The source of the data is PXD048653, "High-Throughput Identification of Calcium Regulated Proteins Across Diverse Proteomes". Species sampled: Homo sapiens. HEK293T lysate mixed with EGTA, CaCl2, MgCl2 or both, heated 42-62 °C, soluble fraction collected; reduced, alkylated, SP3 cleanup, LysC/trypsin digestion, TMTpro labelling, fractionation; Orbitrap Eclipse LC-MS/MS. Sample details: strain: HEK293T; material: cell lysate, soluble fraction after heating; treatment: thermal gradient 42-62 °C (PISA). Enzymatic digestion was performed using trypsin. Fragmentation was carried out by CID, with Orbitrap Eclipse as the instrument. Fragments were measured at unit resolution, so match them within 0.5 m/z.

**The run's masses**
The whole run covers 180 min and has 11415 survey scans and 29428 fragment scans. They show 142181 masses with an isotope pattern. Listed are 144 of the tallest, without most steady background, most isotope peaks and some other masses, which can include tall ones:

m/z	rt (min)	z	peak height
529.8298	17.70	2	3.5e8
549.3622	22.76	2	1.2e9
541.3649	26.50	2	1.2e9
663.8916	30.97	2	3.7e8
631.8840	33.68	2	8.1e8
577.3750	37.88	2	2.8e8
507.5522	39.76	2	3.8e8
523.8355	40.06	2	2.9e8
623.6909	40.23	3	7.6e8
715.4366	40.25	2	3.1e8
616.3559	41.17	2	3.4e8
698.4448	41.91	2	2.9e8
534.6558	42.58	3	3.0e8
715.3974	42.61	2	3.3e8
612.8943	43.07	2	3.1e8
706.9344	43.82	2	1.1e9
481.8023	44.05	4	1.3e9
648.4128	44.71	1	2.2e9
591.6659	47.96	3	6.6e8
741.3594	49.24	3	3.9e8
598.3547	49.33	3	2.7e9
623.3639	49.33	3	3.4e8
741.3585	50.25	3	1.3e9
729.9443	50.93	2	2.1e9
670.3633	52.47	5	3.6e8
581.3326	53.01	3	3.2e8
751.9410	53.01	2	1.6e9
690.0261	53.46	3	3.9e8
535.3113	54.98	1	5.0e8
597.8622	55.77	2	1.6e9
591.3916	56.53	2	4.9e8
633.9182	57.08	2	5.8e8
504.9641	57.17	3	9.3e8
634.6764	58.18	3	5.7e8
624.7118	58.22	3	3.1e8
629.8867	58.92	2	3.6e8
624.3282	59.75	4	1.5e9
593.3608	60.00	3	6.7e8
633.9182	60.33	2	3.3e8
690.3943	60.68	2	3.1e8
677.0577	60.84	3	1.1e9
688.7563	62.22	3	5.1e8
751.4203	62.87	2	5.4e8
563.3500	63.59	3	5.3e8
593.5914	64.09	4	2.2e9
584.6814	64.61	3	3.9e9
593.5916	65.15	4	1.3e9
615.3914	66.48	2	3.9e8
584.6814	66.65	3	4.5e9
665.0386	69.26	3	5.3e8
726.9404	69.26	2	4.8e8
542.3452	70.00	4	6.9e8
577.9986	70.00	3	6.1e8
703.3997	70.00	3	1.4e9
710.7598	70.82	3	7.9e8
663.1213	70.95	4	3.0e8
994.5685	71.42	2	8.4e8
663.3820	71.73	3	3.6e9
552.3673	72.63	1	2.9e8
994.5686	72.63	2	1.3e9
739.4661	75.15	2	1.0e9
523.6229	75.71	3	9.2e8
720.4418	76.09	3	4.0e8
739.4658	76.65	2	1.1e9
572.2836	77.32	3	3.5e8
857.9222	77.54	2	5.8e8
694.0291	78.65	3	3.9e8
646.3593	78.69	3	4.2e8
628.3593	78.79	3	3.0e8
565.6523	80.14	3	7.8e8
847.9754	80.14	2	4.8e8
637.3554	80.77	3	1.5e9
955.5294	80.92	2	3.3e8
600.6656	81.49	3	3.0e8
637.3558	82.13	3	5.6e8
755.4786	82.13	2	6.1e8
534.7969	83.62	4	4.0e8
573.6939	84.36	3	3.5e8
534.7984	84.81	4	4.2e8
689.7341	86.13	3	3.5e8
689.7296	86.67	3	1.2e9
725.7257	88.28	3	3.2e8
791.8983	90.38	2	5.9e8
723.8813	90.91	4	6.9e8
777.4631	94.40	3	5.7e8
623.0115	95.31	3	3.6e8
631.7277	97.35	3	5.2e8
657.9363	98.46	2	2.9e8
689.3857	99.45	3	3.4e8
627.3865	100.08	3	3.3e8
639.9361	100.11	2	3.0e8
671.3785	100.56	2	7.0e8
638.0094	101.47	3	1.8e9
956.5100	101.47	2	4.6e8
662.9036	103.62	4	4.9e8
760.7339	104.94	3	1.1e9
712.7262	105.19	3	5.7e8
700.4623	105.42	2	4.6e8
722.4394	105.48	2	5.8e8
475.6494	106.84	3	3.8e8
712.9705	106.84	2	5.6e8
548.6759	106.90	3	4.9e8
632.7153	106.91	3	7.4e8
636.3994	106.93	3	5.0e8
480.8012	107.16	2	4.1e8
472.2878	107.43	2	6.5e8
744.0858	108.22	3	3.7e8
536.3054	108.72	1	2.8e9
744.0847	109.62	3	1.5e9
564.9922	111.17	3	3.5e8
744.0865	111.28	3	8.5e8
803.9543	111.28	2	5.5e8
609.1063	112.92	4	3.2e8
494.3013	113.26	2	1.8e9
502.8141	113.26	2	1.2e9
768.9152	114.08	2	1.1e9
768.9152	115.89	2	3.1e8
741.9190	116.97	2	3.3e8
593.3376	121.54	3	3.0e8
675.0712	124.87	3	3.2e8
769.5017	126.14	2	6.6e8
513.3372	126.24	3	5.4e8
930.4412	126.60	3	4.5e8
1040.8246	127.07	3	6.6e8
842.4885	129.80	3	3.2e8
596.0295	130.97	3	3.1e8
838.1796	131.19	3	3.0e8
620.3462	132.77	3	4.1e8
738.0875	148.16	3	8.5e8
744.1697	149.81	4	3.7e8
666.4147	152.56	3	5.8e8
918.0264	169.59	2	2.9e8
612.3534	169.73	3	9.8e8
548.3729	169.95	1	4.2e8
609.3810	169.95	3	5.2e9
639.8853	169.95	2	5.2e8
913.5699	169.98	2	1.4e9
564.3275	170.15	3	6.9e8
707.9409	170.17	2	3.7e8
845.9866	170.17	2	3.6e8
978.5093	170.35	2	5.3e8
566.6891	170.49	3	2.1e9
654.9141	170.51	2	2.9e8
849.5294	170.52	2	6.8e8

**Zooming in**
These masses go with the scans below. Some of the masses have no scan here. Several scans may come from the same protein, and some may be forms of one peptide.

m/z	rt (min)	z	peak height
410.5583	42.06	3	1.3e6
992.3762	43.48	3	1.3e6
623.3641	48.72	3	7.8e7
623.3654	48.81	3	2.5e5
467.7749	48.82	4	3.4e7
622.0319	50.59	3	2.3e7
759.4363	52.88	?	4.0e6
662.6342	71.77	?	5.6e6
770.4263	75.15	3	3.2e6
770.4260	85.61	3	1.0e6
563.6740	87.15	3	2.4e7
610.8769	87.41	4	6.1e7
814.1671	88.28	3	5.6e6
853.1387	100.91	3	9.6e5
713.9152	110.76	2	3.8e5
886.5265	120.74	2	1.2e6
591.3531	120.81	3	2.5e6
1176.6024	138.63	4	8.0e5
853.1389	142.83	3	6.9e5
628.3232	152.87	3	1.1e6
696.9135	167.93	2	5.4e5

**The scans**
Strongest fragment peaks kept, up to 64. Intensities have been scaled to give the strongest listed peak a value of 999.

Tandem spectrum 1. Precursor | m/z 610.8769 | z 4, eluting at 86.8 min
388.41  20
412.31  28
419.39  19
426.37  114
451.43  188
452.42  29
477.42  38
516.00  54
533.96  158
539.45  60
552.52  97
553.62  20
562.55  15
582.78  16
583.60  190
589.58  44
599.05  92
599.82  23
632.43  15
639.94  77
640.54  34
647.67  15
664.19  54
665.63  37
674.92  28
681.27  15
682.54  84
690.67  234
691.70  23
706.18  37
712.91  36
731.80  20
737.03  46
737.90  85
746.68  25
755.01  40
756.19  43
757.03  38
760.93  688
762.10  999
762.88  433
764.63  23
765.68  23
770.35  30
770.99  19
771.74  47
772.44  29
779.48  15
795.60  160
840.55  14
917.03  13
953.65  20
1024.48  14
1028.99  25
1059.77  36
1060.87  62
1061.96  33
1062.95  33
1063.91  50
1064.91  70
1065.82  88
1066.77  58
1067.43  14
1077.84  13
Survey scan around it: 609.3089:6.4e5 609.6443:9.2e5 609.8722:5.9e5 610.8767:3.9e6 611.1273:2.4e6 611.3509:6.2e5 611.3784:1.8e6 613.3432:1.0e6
Ranked matches: {"[+304.2071]-NK[+304.2071]PEWFFK[+304.2071]K[+304.2071]": "99%"}
Ion assignments: 451.43 -> y1, 589.58 -> y4(2+), 682.54 -> y5(2+), 795.60 -> y7(2+), 426.37 -> b2(2+), 539.45 -> b4(2+), 737.90 -> y6-H2O(2+), 452.42 -> y1 isotope

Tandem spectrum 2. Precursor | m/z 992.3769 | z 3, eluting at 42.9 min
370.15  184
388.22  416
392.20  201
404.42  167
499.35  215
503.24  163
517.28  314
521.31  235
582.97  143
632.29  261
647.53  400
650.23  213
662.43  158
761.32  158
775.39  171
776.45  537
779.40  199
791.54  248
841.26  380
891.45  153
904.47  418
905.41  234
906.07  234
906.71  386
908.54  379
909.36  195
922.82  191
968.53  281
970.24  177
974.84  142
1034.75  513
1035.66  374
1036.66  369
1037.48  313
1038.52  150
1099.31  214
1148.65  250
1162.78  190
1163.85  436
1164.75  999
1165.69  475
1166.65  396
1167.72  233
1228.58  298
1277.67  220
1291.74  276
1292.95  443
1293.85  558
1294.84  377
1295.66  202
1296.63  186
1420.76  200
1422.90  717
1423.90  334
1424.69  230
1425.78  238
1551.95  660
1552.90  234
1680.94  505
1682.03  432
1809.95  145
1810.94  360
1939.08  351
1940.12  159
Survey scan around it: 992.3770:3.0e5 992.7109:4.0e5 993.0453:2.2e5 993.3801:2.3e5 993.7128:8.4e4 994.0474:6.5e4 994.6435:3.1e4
Ranked matches: {"[+304.2071]-VEEEDEEEEEEEEEEEEEEDE": "99%"}
Ion assignments: 521.31 -> y4, 779.40 -> y6, 908.54 -> y7, 1166.65 -> y9, 404.42 -> b1, 791.54 -> b4, 906.71 -> b5, 1164.75 -> b7, 582.97 -> b7(2+), 1293.85 -> b8, 1422.90 -> b9, 1551.95 -> b10, 776.45 -> b10(2+), 1680.94 -> b11, 841.26 -> b11(2+), 1809.95 -> b12, 1939.08 -> b13, 970.24 -> b13(2+), 1034.75 -> b14(2+), 1099.31 -> b15(2+), 1163.85 -> b16(2+), 1292.95 -> b18(2+), 1148.65 -> y9-H2O, 1277.67 -> y10-H2O or y20-H2O(2+), 909.36 -> y7 isotope, 1165.69 -> b7 isotope, 1167.72 -> y9 isotope, 1294.84 -> b8 isotope, 1423.90 -> b9 isotope, 1552.90 -> b10 isotope, 1682.03 -> b11 isotope, 1940.12 -> b13 isotope

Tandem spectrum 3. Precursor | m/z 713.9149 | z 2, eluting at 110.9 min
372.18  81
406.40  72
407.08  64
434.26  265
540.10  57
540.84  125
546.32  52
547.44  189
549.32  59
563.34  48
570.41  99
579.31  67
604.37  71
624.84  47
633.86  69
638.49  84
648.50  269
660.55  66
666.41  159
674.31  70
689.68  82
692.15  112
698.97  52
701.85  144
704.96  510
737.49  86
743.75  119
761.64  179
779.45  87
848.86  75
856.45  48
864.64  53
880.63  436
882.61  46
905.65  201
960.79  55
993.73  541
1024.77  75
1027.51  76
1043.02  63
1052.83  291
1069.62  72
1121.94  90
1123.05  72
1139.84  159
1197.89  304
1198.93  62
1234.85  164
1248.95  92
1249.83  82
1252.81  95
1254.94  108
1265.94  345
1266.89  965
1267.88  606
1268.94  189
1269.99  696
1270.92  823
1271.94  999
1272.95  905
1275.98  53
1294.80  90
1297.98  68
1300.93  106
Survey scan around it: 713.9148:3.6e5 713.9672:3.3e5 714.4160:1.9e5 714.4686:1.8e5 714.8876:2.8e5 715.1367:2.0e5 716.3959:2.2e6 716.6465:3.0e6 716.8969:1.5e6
Ranked matches: {"[+304.2071]-ELTLSGFSLR": "99%"}
Ion assignments: 579.31 -> y5, 666.41 -> y6, 779.45 -> y7, 880.63 -> y8, 993.73 -> y9, 434.26 -> b1, 547.44 -> b2, 648.50 -> b3, 761.64 -> b4, 905.65 -> b6, 1052.83 -> b7, 1139.84 -> b8, 1252.81 -> b9, 1234.85 -> b9-H2O, 406.40 -> a1, 1024.77 -> a7, 704.96 -> p-H2O(2+)

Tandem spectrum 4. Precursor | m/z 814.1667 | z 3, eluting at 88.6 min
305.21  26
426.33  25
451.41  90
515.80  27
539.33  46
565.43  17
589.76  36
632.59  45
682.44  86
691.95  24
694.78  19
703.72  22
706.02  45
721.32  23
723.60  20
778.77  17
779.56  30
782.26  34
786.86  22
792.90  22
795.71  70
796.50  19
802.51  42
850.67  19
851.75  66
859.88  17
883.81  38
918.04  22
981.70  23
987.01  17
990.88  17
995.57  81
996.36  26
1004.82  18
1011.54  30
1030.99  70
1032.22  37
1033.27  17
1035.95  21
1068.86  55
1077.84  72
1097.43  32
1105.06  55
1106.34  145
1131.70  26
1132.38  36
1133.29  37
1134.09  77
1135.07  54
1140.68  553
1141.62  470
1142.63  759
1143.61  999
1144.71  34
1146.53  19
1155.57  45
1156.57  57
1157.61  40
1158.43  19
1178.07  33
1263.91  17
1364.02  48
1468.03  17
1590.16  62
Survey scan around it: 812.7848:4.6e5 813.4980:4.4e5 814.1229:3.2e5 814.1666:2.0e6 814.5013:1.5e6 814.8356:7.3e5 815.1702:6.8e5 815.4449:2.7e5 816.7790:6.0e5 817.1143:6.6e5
The same neutral mass as scan 1, at another charge, but 2 min later. Recurring here: that scan's y1, y4(2+), y5(2+) and y7(2+).
Ranked matches: {"[+304.2071]-NK[+304.2071]PEWFFK[+304.2071]K[+304.2071]": "99%"}
Ion assignments: 451.41 -> y1, 883.81 -> y2, 1030.99 -> y3, 1178.07 -> y4, 589.76 -> y4(2+), 1364.02 -> y5, 682.44 -> y5(2+), 1590.16 -> y7, 795.71 -> y7(2+), 851.75 -> b2, 1077.84 -> b4, 1263.91 -> b5, 632.59 -> b5(2+), 706.02 -> b6(2+), 779.56 -> b7(2+), 995.57 -> b8(2+)

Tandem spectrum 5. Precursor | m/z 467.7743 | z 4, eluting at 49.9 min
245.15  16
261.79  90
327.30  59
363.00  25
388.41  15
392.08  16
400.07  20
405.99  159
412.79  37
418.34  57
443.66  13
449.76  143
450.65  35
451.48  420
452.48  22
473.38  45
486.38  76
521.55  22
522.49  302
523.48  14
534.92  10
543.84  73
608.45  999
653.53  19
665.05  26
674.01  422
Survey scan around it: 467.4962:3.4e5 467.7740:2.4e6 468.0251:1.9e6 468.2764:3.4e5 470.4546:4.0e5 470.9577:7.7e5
Ranked matches: {"[+304.2071]-SK[+304.2071]FDEMAK[+304.2071]": "98%"}
Ion assignments: 451.48 -> y1, 522.49 -> y2, 261.79 -> y2(2+), 327.30 -> y3(2+), 412.79 -> b2(2+), 486.38 -> b3(2+), 543.84 -> b4(2+), 608.45 -> b5(2+), 674.01 -> b6(2+), 665.05 -> b6-H2O(2+), 452.48 -> y1 isotope, 523.48 -> y2 isotope

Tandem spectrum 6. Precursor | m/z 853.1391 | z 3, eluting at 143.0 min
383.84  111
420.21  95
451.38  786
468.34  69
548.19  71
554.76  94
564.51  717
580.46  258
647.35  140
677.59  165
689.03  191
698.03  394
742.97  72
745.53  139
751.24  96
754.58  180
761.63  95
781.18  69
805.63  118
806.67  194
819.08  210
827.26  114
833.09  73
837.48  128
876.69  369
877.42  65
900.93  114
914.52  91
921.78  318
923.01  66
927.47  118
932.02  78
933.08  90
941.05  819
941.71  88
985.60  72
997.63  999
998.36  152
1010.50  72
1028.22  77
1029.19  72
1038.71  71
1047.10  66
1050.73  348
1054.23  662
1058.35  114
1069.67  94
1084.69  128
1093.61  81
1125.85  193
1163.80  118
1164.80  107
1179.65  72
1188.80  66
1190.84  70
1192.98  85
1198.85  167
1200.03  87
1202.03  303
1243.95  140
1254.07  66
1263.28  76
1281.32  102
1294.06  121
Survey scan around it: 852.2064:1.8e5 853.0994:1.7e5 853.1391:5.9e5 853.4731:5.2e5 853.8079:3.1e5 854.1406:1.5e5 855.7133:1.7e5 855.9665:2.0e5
Ranked matches: {"[+304.2071]-DRDVTFSPATIEN[+0.9840]ELIK[+304.2071]": "99%"}
Ion assignments: 451.38 -> y1, 564.51 -> y2, 677.59 -> y3, 806.67 -> y4, 921.78 -> y5, 1050.73 -> y6, 1163.80 -> y7, 1069.67 -> y16(2+), 420.21 -> b1, 1038.71 -> b6, 1125.85 -> b7, 647.35 -> b9(2+), 698.03 -> b10(2+), 754.58 -> b11(2+), 819.08 -> b12(2+), 876.69 -> b13(2+), 941.05 -> b14(2+), 997.63 -> b15(2+), 1054.23 -> b16(2+), 689.03 -> b10-H2O(2+), 745.53 -> b11-H2O(2+), 1164.80 -> y7 isotope

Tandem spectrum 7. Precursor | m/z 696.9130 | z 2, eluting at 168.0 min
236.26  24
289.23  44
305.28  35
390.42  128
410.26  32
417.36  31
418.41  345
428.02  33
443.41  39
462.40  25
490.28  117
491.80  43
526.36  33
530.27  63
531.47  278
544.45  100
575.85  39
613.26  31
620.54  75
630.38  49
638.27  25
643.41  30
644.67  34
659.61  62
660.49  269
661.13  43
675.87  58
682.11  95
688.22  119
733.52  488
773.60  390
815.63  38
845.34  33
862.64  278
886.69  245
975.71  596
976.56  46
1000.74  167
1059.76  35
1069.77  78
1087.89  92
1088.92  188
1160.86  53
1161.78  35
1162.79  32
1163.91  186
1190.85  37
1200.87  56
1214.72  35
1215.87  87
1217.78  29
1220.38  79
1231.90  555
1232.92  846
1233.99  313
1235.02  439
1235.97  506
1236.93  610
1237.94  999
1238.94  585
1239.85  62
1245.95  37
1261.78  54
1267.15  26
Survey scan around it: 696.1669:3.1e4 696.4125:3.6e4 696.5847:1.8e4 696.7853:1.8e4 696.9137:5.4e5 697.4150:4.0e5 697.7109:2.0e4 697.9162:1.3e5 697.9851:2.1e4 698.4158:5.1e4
Ranked matches: {"[+304.2071]-LIEILNSMR": "99%"}
Ion assignments: 620.54 -> y5, 733.52 -> y6, 862.64 -> y7, 975.71 -> y8, 418.41 -> b1, 531.47 -> b2, 660.49 -> b3, 773.60 -> b4, 886.69 -> b5, 1000.74 -> b6, 1087.89 -> b7, 289.23 -> y2-NH3, 490.28 -> y4-NH3, 1069.77 -> b7-H2O, 1200.87 -> b8-H2O, 390.42 -> a1, 1059.76 -> a7, 1190.85 -> a8, 688.22 -> p-H2O(2+), 976.56 -> y8 isotope

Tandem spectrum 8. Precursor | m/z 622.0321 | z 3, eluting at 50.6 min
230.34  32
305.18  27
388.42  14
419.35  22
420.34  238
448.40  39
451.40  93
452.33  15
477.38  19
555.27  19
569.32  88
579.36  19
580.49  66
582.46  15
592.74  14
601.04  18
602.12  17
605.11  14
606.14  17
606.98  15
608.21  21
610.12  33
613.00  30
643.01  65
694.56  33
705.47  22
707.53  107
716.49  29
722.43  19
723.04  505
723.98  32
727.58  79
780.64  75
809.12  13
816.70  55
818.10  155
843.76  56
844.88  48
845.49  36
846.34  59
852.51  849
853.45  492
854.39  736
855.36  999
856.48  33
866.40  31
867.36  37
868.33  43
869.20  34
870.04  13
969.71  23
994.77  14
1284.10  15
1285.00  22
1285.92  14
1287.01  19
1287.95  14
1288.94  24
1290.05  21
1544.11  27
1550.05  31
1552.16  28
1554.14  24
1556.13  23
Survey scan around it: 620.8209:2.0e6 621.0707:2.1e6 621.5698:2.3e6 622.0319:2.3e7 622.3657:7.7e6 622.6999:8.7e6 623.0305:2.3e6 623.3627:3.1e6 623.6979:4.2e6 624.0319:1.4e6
Ranked matches: {"[+304.2071]-DGPMK[+304.2071]FEK[+304.2071]": "99%"}
Ion assignments: 451.40 -> y1, 727.58 -> y3, 694.56 -> y6(2+), 723.04 -> y7(2+), 420.34 -> b1, 477.38 -> b2, 705.47 -> b4, 569.32 -> b5(2+), 1285.00 -> b6, 643.01 -> b6(2+), 707.53 -> b7(2+), 452.33 -> y1 isotope, 1285.92 -> b6 isotope

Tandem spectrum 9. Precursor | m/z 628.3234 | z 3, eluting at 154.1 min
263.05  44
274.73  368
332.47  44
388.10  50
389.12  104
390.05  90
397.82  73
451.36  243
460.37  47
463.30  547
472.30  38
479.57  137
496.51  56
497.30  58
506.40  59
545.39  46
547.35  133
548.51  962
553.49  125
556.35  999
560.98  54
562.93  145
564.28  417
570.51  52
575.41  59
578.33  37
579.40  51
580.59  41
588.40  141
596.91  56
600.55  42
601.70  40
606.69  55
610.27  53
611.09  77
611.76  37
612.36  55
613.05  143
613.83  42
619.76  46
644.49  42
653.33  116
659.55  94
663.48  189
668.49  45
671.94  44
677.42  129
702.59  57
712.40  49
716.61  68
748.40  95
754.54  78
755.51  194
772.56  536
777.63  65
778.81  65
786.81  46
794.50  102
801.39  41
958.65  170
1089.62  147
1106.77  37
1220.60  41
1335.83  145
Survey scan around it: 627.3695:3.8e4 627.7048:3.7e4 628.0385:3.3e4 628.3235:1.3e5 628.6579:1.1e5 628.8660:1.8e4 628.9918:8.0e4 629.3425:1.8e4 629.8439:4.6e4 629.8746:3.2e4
Ranked matches: {"MNTLQAIWMMDPK[+304.2071]": "99%"}
Ion assignments: 451.36 -> y1, 548.51 -> y2, 274.73 -> y2(2+), 663.48 -> y3, 332.47 -> y3(2+), 794.50 -> y4, 397.82 -> y4(2+), 463.30 -> y5(2+), 556.35 -> y6(2+), 613.05 -> y7(2+), 712.40 -> y9(2+), 460.37 -> b4, 588.40 -> b5, 772.56 -> b7, 958.65 -> b8, 1089.62 -> b9, 545.39 -> b9(2+), 1220.60 -> b10, 611.09 -> b10(2+), 1335.83 -> b11, 668.49 -> b11(2+), 547.35 -> y6-H2O(2+), 754.54 -> b7-H2O, 755.51 -> b7-NH3, 659.55 -> b11-H2O(2+) or b6

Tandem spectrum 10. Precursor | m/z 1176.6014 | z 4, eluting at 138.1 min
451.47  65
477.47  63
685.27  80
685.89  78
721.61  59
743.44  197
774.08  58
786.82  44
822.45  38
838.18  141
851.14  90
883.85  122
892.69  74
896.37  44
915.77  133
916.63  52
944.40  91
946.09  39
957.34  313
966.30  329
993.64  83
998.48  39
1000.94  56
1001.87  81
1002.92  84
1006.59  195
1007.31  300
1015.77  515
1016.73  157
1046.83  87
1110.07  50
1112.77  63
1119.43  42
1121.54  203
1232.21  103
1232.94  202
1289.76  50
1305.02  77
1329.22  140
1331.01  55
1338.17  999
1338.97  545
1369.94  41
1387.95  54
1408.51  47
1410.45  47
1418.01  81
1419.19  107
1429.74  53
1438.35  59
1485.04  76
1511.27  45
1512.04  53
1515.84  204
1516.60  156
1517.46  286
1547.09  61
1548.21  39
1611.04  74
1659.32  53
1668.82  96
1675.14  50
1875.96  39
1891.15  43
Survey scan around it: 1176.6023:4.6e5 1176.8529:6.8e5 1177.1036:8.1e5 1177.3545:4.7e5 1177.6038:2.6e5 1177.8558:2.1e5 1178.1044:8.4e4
Ranked matches: {"[+304.2071]-GDEDTK[+304.2071]DDSEETVPNPFSQLTDQELEEYK[+304.2071]K[+304.2071]": "99%"}
Ion assignments: 451.47 -> y1, 883.85 -> y2, 1046.83 -> y3, 1418.01 -> y6, 1547.09 -> y7, 774.08 -> y7(2+), 1675.14 -> y8, 838.18 -> y8(2+), 1891.15 -> y10, 946.09 -> y10(2+), 1002.92 -> y11(2+), 1110.07 -> y13(2+), 1232.21 -> y15(2+), 1338.17 -> y17(2+), 1001.87 -> y20(3+), 477.47 -> b2, 822.45 -> b5, 1369.94 -> b7, 685.27 -> b7(2+), 851.14 -> b10(2+), 915.77 -> b11(2+), 966.30 -> b12(2+), 1015.77 -> b13(2+), 1006.59 -> b13-H2O(2+), 1548.21 -> y7 isotope

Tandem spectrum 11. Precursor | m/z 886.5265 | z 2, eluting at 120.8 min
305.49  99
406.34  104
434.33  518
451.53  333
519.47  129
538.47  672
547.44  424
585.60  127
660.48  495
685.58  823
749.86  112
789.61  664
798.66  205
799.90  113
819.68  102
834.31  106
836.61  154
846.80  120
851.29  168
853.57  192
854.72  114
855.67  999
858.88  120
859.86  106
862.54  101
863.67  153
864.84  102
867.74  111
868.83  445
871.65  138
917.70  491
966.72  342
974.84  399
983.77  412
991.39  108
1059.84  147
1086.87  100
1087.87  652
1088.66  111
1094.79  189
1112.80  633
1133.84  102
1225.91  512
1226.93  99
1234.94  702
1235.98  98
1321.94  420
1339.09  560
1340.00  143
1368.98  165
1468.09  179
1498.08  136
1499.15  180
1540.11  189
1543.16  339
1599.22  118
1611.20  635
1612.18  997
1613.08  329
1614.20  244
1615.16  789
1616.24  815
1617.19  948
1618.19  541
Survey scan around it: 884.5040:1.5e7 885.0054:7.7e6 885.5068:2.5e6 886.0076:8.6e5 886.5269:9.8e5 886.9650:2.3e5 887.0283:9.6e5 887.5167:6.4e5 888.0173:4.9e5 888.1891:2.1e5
Ranked matches: {"[+304.2071]-EILEQGLFSK[+304.2071]": "99%"}
Ion assignments: 451.53 -> y1, 538.47 -> y2, 685.58 -> y3, 798.66 -> y4, 855.67 -> y5, 983.77 -> y6, 1112.80 -> y7, 1225.91 -> y8, 1339.09 -> y9, 434.33 -> b1, 547.44 -> b2, 660.48 -> b3, 789.61 -> b4, 917.70 -> b5, 974.84 -> b6, 1087.87 -> b7, 1234.94 -> b8, 1321.94 -> b9, 1094.79 -> y7-H2O, 406.34 -> a1, 519.47 -> a2, 1059.84 -> a7, 1226.93 -> y8 isotope, 1235.98 -> b8 isotope, 1340.00 -> y9 isotope

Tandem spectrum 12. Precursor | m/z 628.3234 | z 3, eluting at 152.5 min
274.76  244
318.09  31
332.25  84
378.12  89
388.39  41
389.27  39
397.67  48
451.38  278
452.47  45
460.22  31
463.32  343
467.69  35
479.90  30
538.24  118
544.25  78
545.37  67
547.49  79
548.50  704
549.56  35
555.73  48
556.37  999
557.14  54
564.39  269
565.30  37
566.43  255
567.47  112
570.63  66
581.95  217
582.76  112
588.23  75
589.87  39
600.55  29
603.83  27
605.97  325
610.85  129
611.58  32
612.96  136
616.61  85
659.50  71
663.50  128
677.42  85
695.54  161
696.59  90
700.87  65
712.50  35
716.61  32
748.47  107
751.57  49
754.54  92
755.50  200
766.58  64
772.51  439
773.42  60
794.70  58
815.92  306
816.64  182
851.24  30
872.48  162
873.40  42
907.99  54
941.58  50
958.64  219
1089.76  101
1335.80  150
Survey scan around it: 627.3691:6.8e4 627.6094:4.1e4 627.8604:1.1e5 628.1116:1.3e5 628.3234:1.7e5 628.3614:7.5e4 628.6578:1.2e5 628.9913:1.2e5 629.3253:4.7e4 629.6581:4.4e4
The same precursor as scan 9, but 2 min earlier. The peaks in common include scan 9's y2(2+), y3, y3(2+), y4, y5(2+), y6(2+), y7(2+) and y9(2+).
Ranked matches: {"MNTLQAIWMMDPK[+304.2071]": "99%"}
Ion assignments: 451.38 -> y1, 548.50 -> y2, 274.76 -> y2(2+), 663.50 -> y3, 332.25 -> y3(2+), 794.70 -> y4, 463.32 -> y5(2+), 556.37 -> y6(2+), 612.96 -> y7(2+), 712.50 -> y9(2+), 460.22 -> b4, 772.51 -> b7, 958.64 -> b8, 479.90 -> b8(2+), 1089.76 -> b9, 610.85 -> b10(2+), 1335.80 -> b11, 547.49 -> y6-H2O(2+), 754.54 -> b7-H2O, 755.50 -> b7-NH3, 941.58 -> b8-NH3, 452.47 -> y1 isotope, 549.56 -> y2 isotope, 773.42 -> b7 isotope

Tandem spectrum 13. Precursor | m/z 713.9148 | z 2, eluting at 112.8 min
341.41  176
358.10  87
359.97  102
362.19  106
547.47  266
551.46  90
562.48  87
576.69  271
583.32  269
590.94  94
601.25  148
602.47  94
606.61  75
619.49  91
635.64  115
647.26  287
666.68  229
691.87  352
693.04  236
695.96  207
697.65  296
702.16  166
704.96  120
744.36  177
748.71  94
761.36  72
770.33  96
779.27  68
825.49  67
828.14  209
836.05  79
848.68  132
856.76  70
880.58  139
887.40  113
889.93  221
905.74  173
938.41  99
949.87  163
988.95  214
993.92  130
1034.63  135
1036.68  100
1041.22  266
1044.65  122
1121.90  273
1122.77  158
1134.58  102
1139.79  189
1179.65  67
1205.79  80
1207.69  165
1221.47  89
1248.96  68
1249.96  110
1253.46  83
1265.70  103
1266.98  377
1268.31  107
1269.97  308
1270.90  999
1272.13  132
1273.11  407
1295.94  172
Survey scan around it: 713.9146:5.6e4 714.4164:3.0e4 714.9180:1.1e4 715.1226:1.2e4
The same precursor as scan 3, but 2 min later. Shared peaks include scan 3's b2, b6, b8, y6, y8 and y9.
Ranked matches: {"[+304.2071]-ELTLSGFSLR": "99%"}
Ion assignments: 666.68 -> y6, 880.58 -> y8, 993.92 -> y9, 547.47 -> b2, 848.68 -> b5, 905.74 -> b6, 1139.79 -> b8, 562.48 -> y5-NH3, 1121.90 -> b8-H2O, 704.96 -> p-H2O(2+), 1122.77 -> b8-H2O isotope

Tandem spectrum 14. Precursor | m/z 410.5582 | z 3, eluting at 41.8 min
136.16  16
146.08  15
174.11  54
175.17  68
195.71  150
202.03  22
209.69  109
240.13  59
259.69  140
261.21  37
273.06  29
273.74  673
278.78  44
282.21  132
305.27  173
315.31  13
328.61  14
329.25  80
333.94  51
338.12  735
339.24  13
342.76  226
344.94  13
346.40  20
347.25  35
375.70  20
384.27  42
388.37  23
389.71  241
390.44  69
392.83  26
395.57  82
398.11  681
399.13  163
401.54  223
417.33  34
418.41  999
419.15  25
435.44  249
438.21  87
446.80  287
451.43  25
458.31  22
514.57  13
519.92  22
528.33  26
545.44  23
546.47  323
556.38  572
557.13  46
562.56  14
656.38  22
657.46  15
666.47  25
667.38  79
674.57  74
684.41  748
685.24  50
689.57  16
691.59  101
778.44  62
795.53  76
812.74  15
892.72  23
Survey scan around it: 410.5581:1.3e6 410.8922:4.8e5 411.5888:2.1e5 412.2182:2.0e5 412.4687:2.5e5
Ranked matches: {"[+304.2071]-FQSQPYR": "95%"}
Ion assignments: 175.17 -> y1, 338.12 -> y2, 435.44 -> y3, 282.21 -> y4(2+), 778.44 -> y6, 389.71 -> y6(2+), 667.38 -> b3, 795.53 -> b4, 398.11 -> b4(2+), 892.72 -> b5, 446.80 -> b5(2+), 528.33 -> b6(2+), 417.33 -> y3-H2O, 438.21 -> b5-H2O(2+) or b5-NH3(2+), 136.16 -> imm(Y)

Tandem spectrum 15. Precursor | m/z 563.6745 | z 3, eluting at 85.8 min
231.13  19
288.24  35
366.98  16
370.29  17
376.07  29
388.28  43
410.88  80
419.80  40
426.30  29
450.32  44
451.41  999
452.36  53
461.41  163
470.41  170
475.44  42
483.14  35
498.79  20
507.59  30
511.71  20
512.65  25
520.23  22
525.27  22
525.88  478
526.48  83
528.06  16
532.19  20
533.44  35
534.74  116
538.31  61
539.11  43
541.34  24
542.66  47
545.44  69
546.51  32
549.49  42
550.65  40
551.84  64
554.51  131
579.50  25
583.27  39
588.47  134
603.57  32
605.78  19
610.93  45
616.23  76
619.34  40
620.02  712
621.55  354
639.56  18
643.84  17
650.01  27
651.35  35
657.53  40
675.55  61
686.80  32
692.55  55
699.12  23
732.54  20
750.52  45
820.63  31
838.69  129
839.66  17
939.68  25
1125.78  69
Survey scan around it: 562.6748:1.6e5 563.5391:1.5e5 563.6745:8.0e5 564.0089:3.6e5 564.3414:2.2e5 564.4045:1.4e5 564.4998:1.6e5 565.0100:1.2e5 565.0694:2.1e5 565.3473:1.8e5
Ranked matches: {"[+304.2071]-AVISYTEGLK[+304.2071]": "99%"}
Ion assignments: 451.41 -> y1, 621.55 -> y3, 750.52 -> y4, 426.30 -> y5(2+), 475.44 -> b2, 588.47 -> b3, 675.55 -> b4, 838.69 -> b5, 939.68 -> b6, 470.41 -> b6(2+), 534.74 -> b7(2+), 1125.78 -> b8, 620.02 -> b9(2+), 732.54 -> y4-H2O, 820.63 -> b5-H2O, 410.88 -> b5-H2O(2+), 461.41 -> b6-H2O(2+), 525.88 -> b7-H2O(2+), 554.51 -> b8-H2O(2+), 452.36 -> y1 isotope, 839.66 -> b5 isotope

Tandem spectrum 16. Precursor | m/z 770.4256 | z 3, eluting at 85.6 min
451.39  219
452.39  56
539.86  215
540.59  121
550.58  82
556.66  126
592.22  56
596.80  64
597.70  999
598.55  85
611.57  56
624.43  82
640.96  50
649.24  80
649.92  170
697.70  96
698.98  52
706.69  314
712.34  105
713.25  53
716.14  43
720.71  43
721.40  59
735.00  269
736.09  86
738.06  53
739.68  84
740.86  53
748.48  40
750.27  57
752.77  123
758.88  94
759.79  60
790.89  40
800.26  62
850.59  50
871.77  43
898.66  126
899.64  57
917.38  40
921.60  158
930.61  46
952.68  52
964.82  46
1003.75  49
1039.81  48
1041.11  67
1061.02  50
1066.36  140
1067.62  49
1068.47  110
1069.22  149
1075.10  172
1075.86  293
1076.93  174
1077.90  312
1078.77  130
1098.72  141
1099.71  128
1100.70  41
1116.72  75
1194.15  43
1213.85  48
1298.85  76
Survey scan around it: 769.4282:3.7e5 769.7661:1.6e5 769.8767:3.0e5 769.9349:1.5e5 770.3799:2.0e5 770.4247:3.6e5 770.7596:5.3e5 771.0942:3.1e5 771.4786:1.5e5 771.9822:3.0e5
Ranked matches: {"[+304.2071]-K[+304.2071]ILDDW[+31.9898]GETC[+57.0215]K[+304.2071]": "90%"}
Ion assignments: 451.39 -> y1, 611.57 -> y2, 712.34 -> y3, 898.66 -> y5, 1116.72 -> y6, 850.59 -> b2, 539.86 -> b4(2+), 597.70 -> b5(2+), 706.69 -> b6(2+), 735.00 -> b7(2+), 697.70 -> b6-H2O(2+), 452.39 -> y1 isotope, 713.25 -> y3 isotope, 899.64 -> y5 isotope

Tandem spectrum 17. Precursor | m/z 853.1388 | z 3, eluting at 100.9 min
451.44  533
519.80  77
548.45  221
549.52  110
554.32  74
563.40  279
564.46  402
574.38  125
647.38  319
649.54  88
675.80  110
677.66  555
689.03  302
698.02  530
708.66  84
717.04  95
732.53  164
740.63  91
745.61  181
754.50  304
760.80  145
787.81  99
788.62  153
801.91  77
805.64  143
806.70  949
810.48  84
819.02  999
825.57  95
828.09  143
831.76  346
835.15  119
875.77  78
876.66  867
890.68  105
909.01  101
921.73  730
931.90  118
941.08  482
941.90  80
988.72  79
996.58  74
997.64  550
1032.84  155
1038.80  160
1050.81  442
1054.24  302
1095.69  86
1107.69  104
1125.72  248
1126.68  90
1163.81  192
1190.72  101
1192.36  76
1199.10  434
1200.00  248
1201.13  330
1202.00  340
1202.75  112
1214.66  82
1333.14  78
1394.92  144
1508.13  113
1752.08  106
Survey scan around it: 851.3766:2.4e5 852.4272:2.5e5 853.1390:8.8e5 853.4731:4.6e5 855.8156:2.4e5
Same precursor as scan 6, but 42 min earlier. The peaks in common include that scan's b16(2+), y1, y2, y3, y4, y5, y6 and y7.
Ranked matches: {"[+304.2071]-DRDVTFSPATIEN[+0.9840]ELIK[+304.2071]": "99%"}
Ion assignments: 451.44 -> y1, 564.46 -> y2, 677.66 -> y3, 806.70 -> y4, 921.73 -> y5, 1050.81 -> y6, 1163.81 -> y7, 717.04 -> y10(2+), 760.80 -> y11(2+), 1038.80 -> b6, 519.80 -> b6(2+), 1125.72 -> b7, 563.40 -> b7(2+), 647.38 -> b9(2+), 1394.92 -> b10, 698.02 -> b10(2+), 754.50 -> b11(2+), 819.02 -> b12(2+), 1752.08 -> b13, 876.66 -> b13(2+), 941.08 -> b14(2+), 997.64 -> b15(2+), 1054.24 -> b16(2+), 788.62 -> y4-H2O, 875.77 -> y13-H2O(2+), 1107.69 -> b7-H2O, 689.03 -> b10-H2O(2+), 745.61 -> b11-H2O(2+), 988.72 -> b15-H2O(2+), 548.45 -> a2, 1126.68 -> b7 isotope

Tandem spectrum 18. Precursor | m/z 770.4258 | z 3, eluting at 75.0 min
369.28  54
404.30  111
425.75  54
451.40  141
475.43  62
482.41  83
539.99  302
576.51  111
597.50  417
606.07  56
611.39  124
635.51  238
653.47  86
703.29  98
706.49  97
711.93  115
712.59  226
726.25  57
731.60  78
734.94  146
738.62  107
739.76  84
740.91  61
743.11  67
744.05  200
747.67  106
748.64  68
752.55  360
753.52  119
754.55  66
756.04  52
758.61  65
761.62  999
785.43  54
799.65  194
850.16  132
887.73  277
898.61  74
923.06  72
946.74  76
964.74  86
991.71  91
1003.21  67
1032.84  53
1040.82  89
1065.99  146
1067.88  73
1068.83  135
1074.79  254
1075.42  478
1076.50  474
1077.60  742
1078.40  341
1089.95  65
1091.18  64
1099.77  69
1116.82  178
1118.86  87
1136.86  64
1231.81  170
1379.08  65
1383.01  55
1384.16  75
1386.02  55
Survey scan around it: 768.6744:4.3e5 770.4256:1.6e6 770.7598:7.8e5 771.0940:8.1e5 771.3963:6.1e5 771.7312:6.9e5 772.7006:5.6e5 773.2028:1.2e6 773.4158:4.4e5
The same precursor as scan 16, but 11 min earlier. Shared peaks include that scan's b5(2+), b6(2+), b7(2+), y1, y2, y3, y5 and y6.
Ranked matches: {"[+304.2071]-K[+304.2071]ILDDW[+31.9898]GETC[+57.0215]K[+304.2071]": "90%"}
Ion assignments: 451.40 -> y1, 611.39 -> y2, 712.59 -> y3, 898.61 -> y5, 1116.82 -> y6, 1231.81 -> y7, 369.28 -> b1(2+), 482.41 -> b3(2+), 539.99 -> b4(2+), 597.50 -> b5(2+), 706.49 -> b6(2+), 734.94 -> b7(2+), 799.65 -> b8(2+), 850.16 -> b9(2+), 946.74 -> b3-NH3

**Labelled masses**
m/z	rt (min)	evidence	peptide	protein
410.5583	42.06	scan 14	[+304.2071]-FQSQPYR	TTC4
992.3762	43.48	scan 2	[+304.2071]-VEEEDEEEEEEEEEEEEEEDE	HMGB3
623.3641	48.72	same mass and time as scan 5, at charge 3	[+304.2071]-SK[+304.2071]FDEMAK[+304.2071]	HMGB3
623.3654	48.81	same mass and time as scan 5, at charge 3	[+304.2071]-SK[+304.2071]FDEMAK[+304.2071]	HMGB3
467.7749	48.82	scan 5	[+304.2071]-SK[+304.2071]FDEMAK[+304.2071]	HMGB3
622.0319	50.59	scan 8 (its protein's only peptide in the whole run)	[+304.2071]-DGPMK[+304.2071]FEK[+304.2071]	LSM14A (rests on one peptide)
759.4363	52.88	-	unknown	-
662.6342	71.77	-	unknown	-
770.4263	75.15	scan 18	[+304.2071]-K[+304.2071]ILDDW[+31.9898]GETC[+57.0215]K[+304.2071]	MANF
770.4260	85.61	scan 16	[+304.2071]-K[+304.2071]ILDDW[+31.9898]GETC[+57.0215]K[+304.2071]	MANF
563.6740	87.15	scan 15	[+304.2071]-AVISYTEGLK[+304.2071]	TTC4
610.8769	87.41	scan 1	[+304.2071]-NK[+304.2071]PEWFFK[+304.2071]K[+304.2071]	GSTO1
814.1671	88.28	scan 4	[+304.2071]-NK[+304.2071]PEWFFK[+304.2071]K[+304.2071]	GSTO1
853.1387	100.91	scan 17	[+304.2071]-DRDVTFSPATIEN[+0.9840]ELIK[+304.2071]	MANF
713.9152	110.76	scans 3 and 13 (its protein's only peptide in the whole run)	[+304.2071]-ELTLSGFSLR	PHLPP2 (rests on one peptide)
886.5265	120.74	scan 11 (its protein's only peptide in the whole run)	[+304.2071]-EILEQGLFSK[+304.2071]	HTATIP2 (rests on one peptide)
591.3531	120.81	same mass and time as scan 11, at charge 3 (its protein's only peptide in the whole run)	[+304.2071]-EILEQGLFSK[+304.2071]	HTATIP2 (rests on one peptide)
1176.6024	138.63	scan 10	[+304.2071]-GDEDTK[+304.2071]DDSEETVPNPFSQLTDQELEEYK[+304.2071]K[+304.2071]	ADD2
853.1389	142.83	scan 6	[+304.2071]-DRDVTFSPATIEN[+0.9840]ELIK[+304.2071]	MANF
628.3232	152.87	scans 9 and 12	MNTLQAIWMMDPK[+304.2071]	TRAP1
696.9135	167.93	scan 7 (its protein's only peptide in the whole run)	[+304.2071]-LIEILNSMR	CTIF (rests on one peptide)

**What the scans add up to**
- Scans 2 and 5: 2 peptides of High mobility group protein B3 (HMGB3, O15347). These scans cover residues 58-65 and 180-200 of its 200 residues.
- Scans 6, 16, 17 and 18: 2 peptides of Mesencephalic astrocyte-derived neurotrophic factor (MANF, P55145). These scans cover residues 46-62 and 142-152 of its 182 residues.
- Scans 14 and 15: 2 peptides of Tetratricopeptide repeat protein 4 (TTC4, O95801). These scans cover residues 21-27 and 98-107 of its 387 residues.